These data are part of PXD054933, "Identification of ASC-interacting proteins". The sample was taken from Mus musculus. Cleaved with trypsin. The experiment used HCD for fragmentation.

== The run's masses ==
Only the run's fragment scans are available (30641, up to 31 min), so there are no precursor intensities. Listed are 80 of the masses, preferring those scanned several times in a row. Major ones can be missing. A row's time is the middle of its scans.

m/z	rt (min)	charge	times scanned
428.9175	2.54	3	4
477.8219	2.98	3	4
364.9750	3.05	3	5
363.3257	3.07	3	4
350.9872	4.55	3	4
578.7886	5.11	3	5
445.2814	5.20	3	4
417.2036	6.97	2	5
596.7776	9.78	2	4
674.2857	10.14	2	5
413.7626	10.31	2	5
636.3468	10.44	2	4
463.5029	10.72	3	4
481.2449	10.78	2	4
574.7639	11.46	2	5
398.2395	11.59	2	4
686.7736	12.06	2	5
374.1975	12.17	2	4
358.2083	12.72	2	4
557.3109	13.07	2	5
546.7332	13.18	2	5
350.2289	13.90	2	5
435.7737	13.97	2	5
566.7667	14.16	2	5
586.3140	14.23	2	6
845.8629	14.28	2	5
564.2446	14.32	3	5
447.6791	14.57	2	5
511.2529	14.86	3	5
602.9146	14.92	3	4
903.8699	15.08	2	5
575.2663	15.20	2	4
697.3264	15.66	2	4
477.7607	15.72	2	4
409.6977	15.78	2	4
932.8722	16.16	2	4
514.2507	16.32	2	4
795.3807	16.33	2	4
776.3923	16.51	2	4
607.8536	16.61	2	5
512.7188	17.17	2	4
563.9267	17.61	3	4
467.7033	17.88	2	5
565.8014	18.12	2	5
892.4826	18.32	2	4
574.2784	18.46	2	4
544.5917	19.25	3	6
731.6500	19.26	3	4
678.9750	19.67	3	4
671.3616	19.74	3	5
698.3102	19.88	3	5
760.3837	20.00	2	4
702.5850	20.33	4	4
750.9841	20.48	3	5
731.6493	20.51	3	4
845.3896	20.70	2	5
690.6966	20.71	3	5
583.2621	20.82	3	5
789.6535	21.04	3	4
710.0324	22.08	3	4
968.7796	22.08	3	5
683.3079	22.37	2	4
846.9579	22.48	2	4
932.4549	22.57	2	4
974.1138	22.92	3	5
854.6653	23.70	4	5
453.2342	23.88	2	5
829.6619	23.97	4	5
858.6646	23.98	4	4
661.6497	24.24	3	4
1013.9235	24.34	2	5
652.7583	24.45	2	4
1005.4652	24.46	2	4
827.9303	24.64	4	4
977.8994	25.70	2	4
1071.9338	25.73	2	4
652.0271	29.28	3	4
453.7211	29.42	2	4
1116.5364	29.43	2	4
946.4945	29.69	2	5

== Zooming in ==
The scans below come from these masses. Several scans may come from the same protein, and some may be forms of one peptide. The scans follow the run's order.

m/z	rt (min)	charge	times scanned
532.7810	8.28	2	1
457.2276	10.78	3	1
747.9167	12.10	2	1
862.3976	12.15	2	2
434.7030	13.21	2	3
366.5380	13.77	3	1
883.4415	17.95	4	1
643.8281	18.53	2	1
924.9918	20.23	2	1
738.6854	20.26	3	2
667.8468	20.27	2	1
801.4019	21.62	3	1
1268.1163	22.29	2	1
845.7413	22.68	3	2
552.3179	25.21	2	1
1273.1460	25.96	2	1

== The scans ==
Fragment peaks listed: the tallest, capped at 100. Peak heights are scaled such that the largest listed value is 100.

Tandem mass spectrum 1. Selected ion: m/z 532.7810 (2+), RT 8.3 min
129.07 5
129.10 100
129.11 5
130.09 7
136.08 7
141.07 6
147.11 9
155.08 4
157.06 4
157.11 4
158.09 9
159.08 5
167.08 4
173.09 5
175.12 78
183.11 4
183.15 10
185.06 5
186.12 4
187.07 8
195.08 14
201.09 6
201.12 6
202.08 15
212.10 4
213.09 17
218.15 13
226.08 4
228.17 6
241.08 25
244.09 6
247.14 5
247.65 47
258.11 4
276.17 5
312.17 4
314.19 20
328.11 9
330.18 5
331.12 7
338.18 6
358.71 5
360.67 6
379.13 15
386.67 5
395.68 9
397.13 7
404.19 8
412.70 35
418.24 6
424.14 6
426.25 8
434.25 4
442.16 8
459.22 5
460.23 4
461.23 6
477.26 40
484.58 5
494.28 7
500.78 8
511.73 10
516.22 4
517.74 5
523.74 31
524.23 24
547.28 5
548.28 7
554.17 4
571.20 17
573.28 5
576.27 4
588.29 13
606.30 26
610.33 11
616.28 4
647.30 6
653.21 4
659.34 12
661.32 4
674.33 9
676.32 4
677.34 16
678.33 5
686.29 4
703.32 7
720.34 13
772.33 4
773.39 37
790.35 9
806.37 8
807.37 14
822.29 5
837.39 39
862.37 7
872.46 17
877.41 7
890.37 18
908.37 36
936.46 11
Fragment annotation:
129.11	imm R
136.08	imm Y
157.11	y1-H2O
158.09	y1-NH3
175.12	y1
228.17	b2
426.25	y4
500.78	parent-CH4SO^2
573.28	y5
610.33	y6-CH4SO
674.33	y6
678.33	b6-H2O
773.39	y7-CH4SO
837.39	y7
872.46	y8-CH4SO
936.46	y8
Match: KVYTM(+15.99)GPPR [very high, 99%]

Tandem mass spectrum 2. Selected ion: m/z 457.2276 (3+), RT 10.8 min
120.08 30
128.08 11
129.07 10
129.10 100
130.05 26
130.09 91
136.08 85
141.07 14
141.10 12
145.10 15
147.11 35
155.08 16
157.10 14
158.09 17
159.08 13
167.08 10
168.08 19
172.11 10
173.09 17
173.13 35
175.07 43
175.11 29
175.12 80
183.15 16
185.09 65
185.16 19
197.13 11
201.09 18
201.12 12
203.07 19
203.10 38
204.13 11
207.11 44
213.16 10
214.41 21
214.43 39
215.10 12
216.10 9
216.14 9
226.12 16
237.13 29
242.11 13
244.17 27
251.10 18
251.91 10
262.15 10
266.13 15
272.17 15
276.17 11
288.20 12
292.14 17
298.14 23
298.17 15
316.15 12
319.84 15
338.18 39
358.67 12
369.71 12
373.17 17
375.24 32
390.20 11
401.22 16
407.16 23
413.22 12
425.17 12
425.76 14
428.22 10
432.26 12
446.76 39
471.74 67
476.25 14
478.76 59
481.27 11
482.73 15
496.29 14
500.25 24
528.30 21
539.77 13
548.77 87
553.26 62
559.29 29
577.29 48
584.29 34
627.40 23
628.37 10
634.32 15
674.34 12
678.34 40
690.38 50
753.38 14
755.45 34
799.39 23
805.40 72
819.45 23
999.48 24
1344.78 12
Fragment annotation:
158.09	y1-NH3
175.11	a2
175.12	y1
185.09	b2-H2O
203.10	b2
226.12	int APG
298.14	int DLS-H2O
316.15	int DLS
375.24	y3
471.74	y8^2
500.25	y9^2
539.77	y10-H2O^2
548.77	y10^2
559.29	y5-H2O
577.29	y5
584.29	y11^2
690.38	y6
805.40	y7
999.48	y9
Match: TTAPGHDLSDTVR [very high, 99%]
Protein: Leucine-rich repeat and calponin homology domain-containing protein 1 (Lrch1, P62046)

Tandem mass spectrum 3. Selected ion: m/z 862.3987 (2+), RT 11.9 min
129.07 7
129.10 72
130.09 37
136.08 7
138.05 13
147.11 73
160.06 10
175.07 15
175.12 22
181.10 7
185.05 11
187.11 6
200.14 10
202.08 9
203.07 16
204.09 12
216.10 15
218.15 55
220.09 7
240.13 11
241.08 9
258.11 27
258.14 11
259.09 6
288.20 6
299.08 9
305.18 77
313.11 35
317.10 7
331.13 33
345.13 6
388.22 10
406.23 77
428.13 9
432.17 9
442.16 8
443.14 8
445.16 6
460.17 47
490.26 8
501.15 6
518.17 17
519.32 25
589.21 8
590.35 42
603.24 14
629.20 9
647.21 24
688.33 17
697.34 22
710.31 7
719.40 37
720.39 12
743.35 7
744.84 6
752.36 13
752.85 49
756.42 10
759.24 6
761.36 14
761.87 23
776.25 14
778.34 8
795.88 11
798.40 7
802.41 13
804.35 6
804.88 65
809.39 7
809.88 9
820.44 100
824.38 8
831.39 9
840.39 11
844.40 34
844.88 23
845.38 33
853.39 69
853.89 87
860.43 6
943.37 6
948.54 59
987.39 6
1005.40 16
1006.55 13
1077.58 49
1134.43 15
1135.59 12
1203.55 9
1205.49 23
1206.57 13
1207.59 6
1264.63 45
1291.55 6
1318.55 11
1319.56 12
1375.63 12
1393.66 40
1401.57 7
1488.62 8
Fragment annotation: no ion series assigned
Match: no reliable match

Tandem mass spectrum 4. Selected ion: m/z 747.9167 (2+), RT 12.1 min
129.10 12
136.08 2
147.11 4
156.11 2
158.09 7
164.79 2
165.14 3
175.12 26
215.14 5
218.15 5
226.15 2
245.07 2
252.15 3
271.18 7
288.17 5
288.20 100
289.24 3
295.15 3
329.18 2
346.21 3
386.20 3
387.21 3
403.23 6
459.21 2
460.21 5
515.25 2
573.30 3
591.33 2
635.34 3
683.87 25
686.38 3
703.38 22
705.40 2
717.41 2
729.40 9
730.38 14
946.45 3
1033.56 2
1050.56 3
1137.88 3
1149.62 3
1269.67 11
Fragment annotation:
129.10	y1-H2O
147.11	y1
218.15	y2
226.15	b2
329.18	y3-NH3
346.21	y3
635.34	y12^2
683.87	y13^2
946.45	y9
1050.56	b10
1149.62	b11
1269.67	y12
Match: KPPLLNNADSVQAK [high, 95%]
Protein: Poly [ADP-ribose] polymerase 1 (Parp1, P11103)

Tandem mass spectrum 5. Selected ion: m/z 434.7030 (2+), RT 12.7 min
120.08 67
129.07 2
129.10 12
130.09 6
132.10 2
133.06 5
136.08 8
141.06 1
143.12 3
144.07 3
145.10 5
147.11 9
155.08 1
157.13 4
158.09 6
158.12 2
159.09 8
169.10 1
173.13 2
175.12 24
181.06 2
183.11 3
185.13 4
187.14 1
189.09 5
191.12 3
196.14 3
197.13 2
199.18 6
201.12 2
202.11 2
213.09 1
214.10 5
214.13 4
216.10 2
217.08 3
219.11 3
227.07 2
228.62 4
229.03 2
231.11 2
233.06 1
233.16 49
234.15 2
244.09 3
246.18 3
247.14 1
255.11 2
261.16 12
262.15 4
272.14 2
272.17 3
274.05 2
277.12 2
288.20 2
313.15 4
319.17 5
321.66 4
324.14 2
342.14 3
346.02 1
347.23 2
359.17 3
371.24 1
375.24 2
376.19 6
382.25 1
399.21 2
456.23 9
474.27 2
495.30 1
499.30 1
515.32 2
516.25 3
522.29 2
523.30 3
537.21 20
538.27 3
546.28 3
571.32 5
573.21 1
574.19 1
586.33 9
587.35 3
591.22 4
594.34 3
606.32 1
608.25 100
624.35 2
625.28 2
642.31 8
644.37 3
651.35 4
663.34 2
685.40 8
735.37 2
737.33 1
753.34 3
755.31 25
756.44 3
Fragment annotation:
120.08	imm F
158.09	y1-NH3
175.12	y1
191.12	int FA-CO
219.11	int FA
233.06	int AC[+58.0055]
233.16	a2
261.16	b2
272.14	y2-NH3
359.17	y3-NH3
376.19	y3
537.21	y4
591.22	y5-NH3
608.25	y5
755.31	y6
Match: LFAC[+58.0055]SNR [high, 90%]
Protein: Gelsolin (Gsn, P13020)
Probably co-isolated: LAVSQVPR, 2+, precursor 435.26. Ions: b2 185.13, y2 272.17, y3 371.24, y4 499.30, y5 586.33, y6 685.40, y7 756.44

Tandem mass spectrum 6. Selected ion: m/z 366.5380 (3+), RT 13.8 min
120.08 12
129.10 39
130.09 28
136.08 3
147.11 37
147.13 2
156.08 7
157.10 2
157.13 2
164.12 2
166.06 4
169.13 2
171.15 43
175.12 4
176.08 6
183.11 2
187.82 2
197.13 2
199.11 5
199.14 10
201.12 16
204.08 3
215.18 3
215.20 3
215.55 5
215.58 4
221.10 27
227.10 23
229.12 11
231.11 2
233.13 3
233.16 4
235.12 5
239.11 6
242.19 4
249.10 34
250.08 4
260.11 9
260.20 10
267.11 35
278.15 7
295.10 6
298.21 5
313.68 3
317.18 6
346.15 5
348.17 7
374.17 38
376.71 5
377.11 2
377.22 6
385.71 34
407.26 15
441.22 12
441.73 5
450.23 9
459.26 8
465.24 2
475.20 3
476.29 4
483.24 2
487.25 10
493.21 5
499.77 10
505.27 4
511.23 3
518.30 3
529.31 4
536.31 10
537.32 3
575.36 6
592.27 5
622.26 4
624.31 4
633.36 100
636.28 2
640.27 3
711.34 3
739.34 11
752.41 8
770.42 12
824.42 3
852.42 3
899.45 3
Fragment annotation:
120.08	imm F
129.10	y1-H2O
130.09	y1-NH3
147.11	y1
171.15	a2
199.11	int PE-CO
199.14	b2
201.12	int VE-CO
227.10	int PE
229.12	int VE
233.13	b4^2
235.12	int HP
239.11	int EH-CO
242.19	y2-H2O
249.10	int EH-H2O
260.20	y2
267.11	int EH
317.18	y5^2
374.17	int PEF
376.71	y6-H2O^2
385.71	y6^2
407.26	y3
441.22	y7-H2O^2
450.23	y7^2
465.24	b4
487.25	int PEFL
499.77	y8^2
511.23	int HPEF
518.30	y4-H2O
536.31	y4
633.36	y5
752.41	y6-H2O
770.42	y6
Match: VVEHPEFLK [very high, 99%]
Protein: Gelsolin (Gsn, P13020)

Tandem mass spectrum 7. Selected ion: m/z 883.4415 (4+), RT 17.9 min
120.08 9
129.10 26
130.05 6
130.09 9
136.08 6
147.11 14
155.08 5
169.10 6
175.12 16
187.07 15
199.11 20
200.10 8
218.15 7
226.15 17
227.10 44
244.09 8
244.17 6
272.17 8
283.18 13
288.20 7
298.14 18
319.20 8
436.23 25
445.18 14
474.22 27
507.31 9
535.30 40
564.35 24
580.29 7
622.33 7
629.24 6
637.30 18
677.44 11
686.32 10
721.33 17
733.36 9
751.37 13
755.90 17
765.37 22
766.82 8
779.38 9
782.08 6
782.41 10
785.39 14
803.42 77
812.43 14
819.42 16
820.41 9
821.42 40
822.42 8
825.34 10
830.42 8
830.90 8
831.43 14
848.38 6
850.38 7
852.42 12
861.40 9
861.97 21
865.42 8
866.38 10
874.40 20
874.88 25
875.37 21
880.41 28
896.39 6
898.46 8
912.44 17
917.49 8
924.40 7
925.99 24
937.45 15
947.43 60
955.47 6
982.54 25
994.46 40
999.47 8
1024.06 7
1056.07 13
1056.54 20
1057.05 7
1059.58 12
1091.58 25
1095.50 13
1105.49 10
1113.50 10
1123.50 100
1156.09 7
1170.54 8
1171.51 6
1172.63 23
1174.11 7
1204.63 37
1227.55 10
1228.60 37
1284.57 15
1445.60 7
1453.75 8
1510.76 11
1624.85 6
Fragment annotation:
129.10	y1-H2O
130.09	y1-NH3
147.11	y1
155.08	int GP
169.10	int PA
187.07	int EG
199.11	int EP-CO
200.10	b2
218.15	y2
226.15	int PK
227.10	int EP
244.09	int EGG
283.18	int GPK
298.14	int PEA
319.20	y3
436.23	b4
445.18	int PEAM(+15.99)
474.22	y9^2
535.30	b5
622.33	b6
629.24	int PEGTED
686.32	int PEAM(+15.99)LQ
721.33	y7
733.36	b7-H2O
751.37	b7
755.90	y15^2
803.42	y23^3
812.43	y16^2
850.38	y8
852.42	a8
861.97	y17^2
880.41	b8
896.39	b17-NH3^2
917.49	y18-NH3^2
925.99	y18^2
937.45	b9
947.43	y9
982.54	y19^2
994.46	b10
999.47	y29^3
1024.06	y20-CH4SO^2
1056.07	y20^2
1059.58	y21-CH4SO^2
1091.58	y21^2
1095.50	a11
1105.49	b11-H2O
1123.50	b11
1156.09	y22^2
1204.63	y23^2
1228.60	y12
1453.75	y14
1510.76	y15
Match: AQVHVSEEGGEPEAM(+15.99)LQVLGPKPALPEGTEDTAK [very high, 99%]
Protein: Gelsolin (Gsn, P13020)

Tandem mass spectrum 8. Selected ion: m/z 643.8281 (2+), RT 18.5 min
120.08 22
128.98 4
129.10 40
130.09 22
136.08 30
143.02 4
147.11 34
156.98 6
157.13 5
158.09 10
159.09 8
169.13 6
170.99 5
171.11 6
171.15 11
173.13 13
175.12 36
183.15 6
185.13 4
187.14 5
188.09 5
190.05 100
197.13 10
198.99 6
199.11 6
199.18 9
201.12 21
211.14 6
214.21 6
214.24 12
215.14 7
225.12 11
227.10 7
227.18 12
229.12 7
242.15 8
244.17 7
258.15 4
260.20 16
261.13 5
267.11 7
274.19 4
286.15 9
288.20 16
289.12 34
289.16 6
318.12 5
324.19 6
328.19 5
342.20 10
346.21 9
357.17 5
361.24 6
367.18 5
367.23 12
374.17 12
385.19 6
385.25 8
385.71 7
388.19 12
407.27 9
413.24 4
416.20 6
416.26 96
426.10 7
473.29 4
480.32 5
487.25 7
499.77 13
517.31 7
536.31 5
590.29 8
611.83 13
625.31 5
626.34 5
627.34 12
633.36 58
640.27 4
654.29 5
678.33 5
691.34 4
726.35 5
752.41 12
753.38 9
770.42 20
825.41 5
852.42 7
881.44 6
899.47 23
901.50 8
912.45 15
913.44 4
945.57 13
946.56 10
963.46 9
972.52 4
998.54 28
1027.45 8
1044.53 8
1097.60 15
Relative to scan 6, this peptide measures about 189.05 Da heavier. Recurring here: that scan's y1, y2, y3, y4, y5, y6, y6^2 and y8^2. Moved by the same mass: that scan's b2 to 388.19 (b3 here), b4 to 654.29 (b5 here).
Fragment annotation:
120.08	imm F
129.10	y1-H2O
130.09	y1-NH3
147.11	y1
190.05	b1
225.12	b2-CH4SO
260.20	y2
261.13	a2
289.12	b2
324.19	b3-CH4SO
328.19	int VVE
385.71	y6^2
388.19	b3
407.27	y3
487.25	int PEFL
499.77	y8^2
536.31	y4
590.29	b5-CH4SO
611.83	parent-CH4SO^2
633.36	y5
654.29	b5
752.41	y6-H2O
770.42	y6
881.44	y7-H2O
899.47	y7
963.46	b8-CH4SO
998.54	y8
1027.45	b8
1097.60	y9
Match: (+42.01)-M(+15.99)VVEHPEFLK [very high, 99%]
Protein: Gelsolin (Gsn, P13020)

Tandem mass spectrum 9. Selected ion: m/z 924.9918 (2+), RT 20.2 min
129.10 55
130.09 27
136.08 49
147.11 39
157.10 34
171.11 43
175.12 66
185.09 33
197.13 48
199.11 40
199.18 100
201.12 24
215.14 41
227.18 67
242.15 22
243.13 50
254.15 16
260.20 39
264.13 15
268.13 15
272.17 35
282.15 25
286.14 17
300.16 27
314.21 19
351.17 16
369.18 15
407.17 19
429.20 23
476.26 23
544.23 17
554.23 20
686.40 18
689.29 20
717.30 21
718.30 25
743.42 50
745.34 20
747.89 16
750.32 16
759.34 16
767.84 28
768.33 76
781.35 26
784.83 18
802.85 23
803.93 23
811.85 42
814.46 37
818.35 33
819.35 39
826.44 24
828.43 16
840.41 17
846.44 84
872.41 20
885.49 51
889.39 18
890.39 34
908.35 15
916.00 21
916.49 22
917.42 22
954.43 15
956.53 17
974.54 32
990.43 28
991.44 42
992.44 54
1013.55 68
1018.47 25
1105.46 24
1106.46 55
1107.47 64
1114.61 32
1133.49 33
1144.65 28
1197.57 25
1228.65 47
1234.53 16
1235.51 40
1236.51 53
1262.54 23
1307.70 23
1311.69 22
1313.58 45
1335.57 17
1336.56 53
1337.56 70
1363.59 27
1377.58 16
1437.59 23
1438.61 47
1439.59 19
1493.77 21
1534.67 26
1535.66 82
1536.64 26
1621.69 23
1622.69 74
Fragment annotation:
129.10	y1-H2O
130.09	y1-NH3
136.08	imm Y
147.11	y1
215.14	a2
243.13	b2
260.20	y2
803.93	y14^2
828.43	y7-H2O
846.44	y7
916.00	parent-H2O^2
916.49	parent-NH3^2
956.53	y8-H2O
974.54	y8
1144.65	y10
1228.65	b11
1307.70	y11
1493.77	y13
Match: ELLGEYGLKPQC[+58.0055]TVIK [high, 90%]
Protein: Ubiquitin-like protein ISG15 (Isg15, Q64339)

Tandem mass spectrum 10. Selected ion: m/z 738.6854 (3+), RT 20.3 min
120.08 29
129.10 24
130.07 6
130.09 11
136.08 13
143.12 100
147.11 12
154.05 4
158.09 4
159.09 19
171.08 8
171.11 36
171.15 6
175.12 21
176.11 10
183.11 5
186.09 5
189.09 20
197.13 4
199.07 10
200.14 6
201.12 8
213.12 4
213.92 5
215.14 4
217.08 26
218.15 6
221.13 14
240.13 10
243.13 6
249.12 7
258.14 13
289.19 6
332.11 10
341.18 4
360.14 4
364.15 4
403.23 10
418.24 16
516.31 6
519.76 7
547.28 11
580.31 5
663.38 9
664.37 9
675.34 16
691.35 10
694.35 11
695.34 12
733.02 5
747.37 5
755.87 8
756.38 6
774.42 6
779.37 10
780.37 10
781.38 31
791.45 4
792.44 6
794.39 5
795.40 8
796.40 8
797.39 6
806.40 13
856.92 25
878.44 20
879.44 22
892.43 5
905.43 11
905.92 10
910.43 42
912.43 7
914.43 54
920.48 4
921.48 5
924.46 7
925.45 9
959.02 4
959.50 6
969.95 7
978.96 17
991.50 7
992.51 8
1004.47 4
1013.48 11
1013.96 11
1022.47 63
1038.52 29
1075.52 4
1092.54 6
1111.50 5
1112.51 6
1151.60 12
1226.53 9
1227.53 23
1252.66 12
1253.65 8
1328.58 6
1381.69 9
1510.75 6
Fragment annotation:
120.08	imm F
143.12	a2
158.09	y1-NH3
171.11	b2
175.12	y1
183.11	int LS-H2O
189.09	int SE-CO
197.13	int TL-H2O
199.07	int SE-H2O
201.12	int LS
215.14	int TL
217.08	int SE
240.13	b3-H2O
258.14	b3
332.11	int SED
360.14	int TEE
364.15	int ESF
418.24	y4
519.76	y9^2
547.28	y5
691.35	y12^2
694.35	y6
733.02	parent-NH3^3
747.37	y13-NH3^2
755.87	y13^2
781.38	y7
797.39	y14-H2O^2
806.40	y14^2
856.92	y15^2
905.43	y16-H2O^2
905.92	y16-NH3^2
910.43	y8
914.43	y16^2
969.95	y17-H2O^2
978.96	y17^2
1013.96	y18-NH3^2
1022.47	y18^2
1038.52	y9
1151.60	y10
1252.66	y11
1381.69	y12
1510.75	y13
Match: GLSEDTTEETLKESFEGSVR [very high, 99%]
Protein: Nucleolin (Ncl, P09405)

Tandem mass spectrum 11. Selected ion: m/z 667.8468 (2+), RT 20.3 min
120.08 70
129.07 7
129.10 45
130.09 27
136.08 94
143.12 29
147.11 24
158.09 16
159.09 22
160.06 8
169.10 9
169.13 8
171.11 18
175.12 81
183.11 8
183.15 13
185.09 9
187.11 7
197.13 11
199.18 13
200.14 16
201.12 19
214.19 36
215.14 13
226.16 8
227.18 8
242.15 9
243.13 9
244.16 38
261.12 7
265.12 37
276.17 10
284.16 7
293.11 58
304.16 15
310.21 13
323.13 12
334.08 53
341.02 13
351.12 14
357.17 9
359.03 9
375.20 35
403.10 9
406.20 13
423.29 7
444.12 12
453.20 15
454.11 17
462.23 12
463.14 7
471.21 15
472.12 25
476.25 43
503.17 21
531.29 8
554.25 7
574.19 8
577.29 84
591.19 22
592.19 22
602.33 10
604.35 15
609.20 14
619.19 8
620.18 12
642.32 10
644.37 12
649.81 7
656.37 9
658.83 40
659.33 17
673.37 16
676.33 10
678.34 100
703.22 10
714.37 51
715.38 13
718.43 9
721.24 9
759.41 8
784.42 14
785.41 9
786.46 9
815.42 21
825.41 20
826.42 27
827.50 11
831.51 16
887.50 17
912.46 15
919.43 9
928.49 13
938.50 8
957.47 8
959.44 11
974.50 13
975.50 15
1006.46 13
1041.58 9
Fragment annotation: no ion series assigned
Match: no confident match

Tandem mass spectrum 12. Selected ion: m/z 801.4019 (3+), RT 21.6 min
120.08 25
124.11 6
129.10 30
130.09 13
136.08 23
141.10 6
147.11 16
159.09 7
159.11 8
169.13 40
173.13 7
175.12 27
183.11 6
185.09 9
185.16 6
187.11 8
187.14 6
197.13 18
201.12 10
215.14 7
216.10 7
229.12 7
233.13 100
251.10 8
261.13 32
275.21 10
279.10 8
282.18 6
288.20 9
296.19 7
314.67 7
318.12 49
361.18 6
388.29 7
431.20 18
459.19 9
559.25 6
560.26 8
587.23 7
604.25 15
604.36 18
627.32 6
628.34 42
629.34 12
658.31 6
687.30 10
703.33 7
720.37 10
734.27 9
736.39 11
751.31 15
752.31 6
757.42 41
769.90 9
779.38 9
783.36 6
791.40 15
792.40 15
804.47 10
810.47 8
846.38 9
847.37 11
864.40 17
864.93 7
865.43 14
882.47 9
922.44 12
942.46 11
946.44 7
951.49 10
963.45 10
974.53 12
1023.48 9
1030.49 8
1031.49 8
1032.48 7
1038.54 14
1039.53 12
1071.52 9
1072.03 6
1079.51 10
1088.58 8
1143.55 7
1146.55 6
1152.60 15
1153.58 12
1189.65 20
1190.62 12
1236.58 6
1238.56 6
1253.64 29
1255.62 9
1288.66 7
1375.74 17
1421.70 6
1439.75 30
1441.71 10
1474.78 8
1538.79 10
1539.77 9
Fragment annotation:
120.08	imm F
129.10	y1-H2O
130.09	y1-NH3
147.11	y1
197.13	b2-CH4SO
233.13	a2
261.13	b2
275.21	y2
388.29	y3
604.25	b6
604.36	y5
627.32	y11^2
687.30	b7-CH4SO
720.37	y13^2
734.27	b7-NH3
751.31	b7
769.90	y14^2
804.47	y7
846.38	b8-H2O
847.37	b8-NH3
864.40	b8
946.44	b9-NH3
963.45	b9
1032.48	b10-H2O
1038.54	y9
1152.60	y10
1189.65	y11-CH4SO
1253.64	y11
1375.74	y13-CH4SO
1421.70	y13-H2O
1439.75	y13
1538.79	y14
Match: M(+15.99)LGGNDFLVSVTNSM(+15.99)TVSELKK [very high, 99%]
Protein: Ubiquitin-like protein ISG15 (Isg15, Q64339)

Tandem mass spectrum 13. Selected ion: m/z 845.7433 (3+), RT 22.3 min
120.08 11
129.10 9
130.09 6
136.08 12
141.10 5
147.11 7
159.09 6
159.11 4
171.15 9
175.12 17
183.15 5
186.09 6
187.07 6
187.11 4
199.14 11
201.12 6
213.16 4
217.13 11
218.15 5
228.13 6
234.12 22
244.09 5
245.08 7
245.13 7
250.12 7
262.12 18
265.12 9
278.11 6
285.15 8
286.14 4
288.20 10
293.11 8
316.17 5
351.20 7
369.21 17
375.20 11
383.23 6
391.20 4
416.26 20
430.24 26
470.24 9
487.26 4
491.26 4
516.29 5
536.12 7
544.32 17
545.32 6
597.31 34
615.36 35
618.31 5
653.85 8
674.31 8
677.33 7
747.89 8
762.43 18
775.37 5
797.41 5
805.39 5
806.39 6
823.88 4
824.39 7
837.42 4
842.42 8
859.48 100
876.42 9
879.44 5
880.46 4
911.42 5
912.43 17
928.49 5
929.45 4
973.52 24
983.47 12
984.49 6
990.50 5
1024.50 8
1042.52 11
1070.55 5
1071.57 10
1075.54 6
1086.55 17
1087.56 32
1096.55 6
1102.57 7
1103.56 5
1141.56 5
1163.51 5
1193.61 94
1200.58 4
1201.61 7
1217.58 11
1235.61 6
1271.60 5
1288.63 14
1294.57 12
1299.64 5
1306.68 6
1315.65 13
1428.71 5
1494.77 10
Fragment annotation:
120.08	imm F
159.11	a2
175.12	y1
187.11	b2
244.09	int GAD
286.14	int VAD
288.20	y2
316.17	int PFA
416.26	y4
430.24	y8^2
487.26	y9^2
544.32	y5
615.36	y6
762.43	y7
859.48	y8
973.52	y9
1102.57	y10
1217.58	y11
1271.60	y12-NH3
1288.63	y12
Match: VSNGADSMSVSLVADENPFAQGALR [very high, 99%]
Protein: a variant or close relative of Gelsolin (Gsn, P13020)

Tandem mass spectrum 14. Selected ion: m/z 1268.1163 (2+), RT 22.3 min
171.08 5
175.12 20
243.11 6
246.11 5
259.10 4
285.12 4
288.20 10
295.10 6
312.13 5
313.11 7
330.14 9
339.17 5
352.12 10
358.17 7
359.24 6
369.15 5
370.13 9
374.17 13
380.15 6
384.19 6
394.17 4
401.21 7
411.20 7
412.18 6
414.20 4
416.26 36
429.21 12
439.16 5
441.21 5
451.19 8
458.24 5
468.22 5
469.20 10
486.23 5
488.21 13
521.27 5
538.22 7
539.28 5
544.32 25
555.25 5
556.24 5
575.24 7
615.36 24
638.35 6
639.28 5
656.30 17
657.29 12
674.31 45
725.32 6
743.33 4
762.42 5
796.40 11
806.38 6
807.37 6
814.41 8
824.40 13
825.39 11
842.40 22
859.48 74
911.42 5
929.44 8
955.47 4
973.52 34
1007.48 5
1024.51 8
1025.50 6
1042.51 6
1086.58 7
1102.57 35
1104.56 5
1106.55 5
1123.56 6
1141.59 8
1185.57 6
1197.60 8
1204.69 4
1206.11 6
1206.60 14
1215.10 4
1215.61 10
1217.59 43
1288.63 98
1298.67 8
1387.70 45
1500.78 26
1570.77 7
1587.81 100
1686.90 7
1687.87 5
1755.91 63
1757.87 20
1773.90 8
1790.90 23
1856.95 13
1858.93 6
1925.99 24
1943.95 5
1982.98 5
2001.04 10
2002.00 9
Same neutral mass as scan 13, at another charge and at about the same time. Recurring here: scan 13's y5, y6, y7, y8, y9, y10, y11 and y12.
Fragment annotation:
175.12	y1
243.11	int NGA
259.10	int SNG
288.20	y2
330.14	int SNGA
358.17	b4
359.24	y3
401.21	a5
411.20	b5-H2O
412.18	b5-NH3
416.26	y4
429.21	b5
544.32	y5
615.36	y6
762.42	y7
859.48	y8
973.52	y9
1102.57	y10
1217.59	y11
1288.63	y12
1387.70	y13
1500.78	y14
1587.81	y15
1755.91	y17-H2O
1773.90	y17
Match: VSNGADSMSVSLVADENPFAQGALR [very high, 99%]
Protein: a variant or close relative of Gelsolin (Gsn, P13020)

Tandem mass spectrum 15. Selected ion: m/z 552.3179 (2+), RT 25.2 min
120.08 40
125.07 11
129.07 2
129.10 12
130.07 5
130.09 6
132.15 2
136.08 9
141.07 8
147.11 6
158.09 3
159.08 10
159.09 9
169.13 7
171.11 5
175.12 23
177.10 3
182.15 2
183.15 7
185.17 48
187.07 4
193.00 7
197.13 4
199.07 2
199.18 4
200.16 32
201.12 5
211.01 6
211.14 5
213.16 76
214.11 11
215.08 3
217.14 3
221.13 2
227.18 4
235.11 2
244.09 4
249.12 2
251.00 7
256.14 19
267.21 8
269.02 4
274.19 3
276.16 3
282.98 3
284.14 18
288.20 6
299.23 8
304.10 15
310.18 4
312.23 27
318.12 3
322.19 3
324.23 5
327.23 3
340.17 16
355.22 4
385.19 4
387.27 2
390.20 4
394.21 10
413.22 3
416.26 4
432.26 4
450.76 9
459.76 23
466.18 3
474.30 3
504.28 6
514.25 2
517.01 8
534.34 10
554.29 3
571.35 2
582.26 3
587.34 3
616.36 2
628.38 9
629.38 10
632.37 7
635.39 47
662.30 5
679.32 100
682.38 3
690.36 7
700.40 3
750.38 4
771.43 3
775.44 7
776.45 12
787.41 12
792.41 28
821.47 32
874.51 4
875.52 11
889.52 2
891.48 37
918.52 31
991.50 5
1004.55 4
Fragment annotation:
120.08	imm F
158.09	y1-NH3
175.12	y1
185.17	a2
213.16	b2
312.23	b3
322.19	y2
340.17	y5^2
466.18	y3-NH3
582.26	y4
662.30	y5-NH3
679.32	y5
792.41	y6
891.48	y7
Match: VLVIPVC[+58.0055]FR [high, 90%]
Protein: Leucine-rich repeat and calponin homology domain-containing protein 1 (Lrch1, P62046)

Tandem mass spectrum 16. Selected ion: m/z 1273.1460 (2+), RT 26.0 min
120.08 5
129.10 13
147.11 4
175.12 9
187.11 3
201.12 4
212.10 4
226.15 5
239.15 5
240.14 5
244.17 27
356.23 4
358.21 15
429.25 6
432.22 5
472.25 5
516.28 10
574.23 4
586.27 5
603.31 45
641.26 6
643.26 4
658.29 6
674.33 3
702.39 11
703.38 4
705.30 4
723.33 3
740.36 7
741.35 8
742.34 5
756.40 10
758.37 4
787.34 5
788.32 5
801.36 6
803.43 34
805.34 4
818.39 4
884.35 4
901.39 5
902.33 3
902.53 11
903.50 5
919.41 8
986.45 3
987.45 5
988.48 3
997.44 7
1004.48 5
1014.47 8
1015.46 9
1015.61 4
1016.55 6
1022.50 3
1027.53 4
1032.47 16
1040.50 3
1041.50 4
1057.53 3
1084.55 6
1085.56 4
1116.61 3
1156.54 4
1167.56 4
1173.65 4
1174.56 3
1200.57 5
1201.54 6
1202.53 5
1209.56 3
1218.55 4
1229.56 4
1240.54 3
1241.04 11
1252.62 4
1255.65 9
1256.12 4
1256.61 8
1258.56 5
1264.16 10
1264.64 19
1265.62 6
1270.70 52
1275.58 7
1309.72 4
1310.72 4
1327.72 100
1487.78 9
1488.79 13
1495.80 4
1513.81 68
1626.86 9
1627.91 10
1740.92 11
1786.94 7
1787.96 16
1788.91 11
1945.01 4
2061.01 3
Fragment annotation:
120.08	imm F
129.10	y1-H2O
147.11	y1
239.15	b2-H2O
240.14	b2-NH3
356.23	b3
358.21	y3
472.25	y4
740.36	b7-H2O
741.35	b7-NH3
756.40	y7
758.37	b7
1016.55	y9
1022.50	y19-NH3^2
1040.50	b10-NH3
1041.50	b10-NH3 iso1
1057.53	b10
1085.56	b20-H2O^2
1264.16	parent-H2O^2
1264.64	parent-NH3^2
1488.79	y13
1787.96	y16
2061.01	y19
Match: QKVEGSEPTTPFN(+0.98)LFIGNLNPNK [moderate, 70%]; else QKVEGSEPTTPFN(+0.98)LFIGNLNNPK [very low, 5%]
Protein: Nucleolin (Ncl, P09405), if the peptide is right

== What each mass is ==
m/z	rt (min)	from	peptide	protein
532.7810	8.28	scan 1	KVYTM(+15.99)GPPR	-
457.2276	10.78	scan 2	TTAPGHDLSDTVR	Lrch1
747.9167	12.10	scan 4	KPPLLNNADSVQAK	Parp1
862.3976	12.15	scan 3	unlabelled	-
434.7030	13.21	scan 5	LFAC[+58.0055]SNR	Gsn
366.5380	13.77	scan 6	VVEHPEFLK	Gsn
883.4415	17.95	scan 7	AQVHVSEEGGEPEAM(+15.99)LQVLGPKPALPEGTEDTAK	Gsn
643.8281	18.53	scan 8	(+42.01)-M(+15.99)VVEHPEFLK	Gsn
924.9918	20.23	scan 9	ELLGEYGLKPQC[+58.0055]TVIK	Isg15
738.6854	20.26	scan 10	GLSEDTTEETLKESFEGSVR	Ncl
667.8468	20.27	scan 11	unlabelled	-
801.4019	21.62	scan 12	M(+15.99)LGGNDFLVSVTNSM(+15.99)TVSELKK	Isg15
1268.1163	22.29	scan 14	VSNGADSMSVSLVADENPFAQGALR	a variant or close relative of Gsn
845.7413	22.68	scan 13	VSNGADSMSVSLVADENPFAQGALR	a variant or close relative of Gsn
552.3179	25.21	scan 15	VLVIPVC[+58.0055]FR	Lrch1
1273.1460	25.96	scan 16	QKVEGSEPTTPFN(+0.98)LFIGNLNPNK (uncertain)	Ncl, if the peptide is right

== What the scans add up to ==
- Scans 2 and 15: 2 peptides of Leucine-rich repeat and calponin homology domain-containing protein 1 (Lrch1, P62046). These scans cover residues 79-91 and 235-243 of its 709 residues.
- Scans 5, 6, 7, 8, 13 and 14: 5 peptides of Gelsolin (Gsn, P13020) or of its close relatives.
- Scans 9 and 12: 2 peptides of Ubiquitin-like protein ISG15 (Isg15, Q64339). These scans cover residues 9-30 and 133-148 of its 161 residues.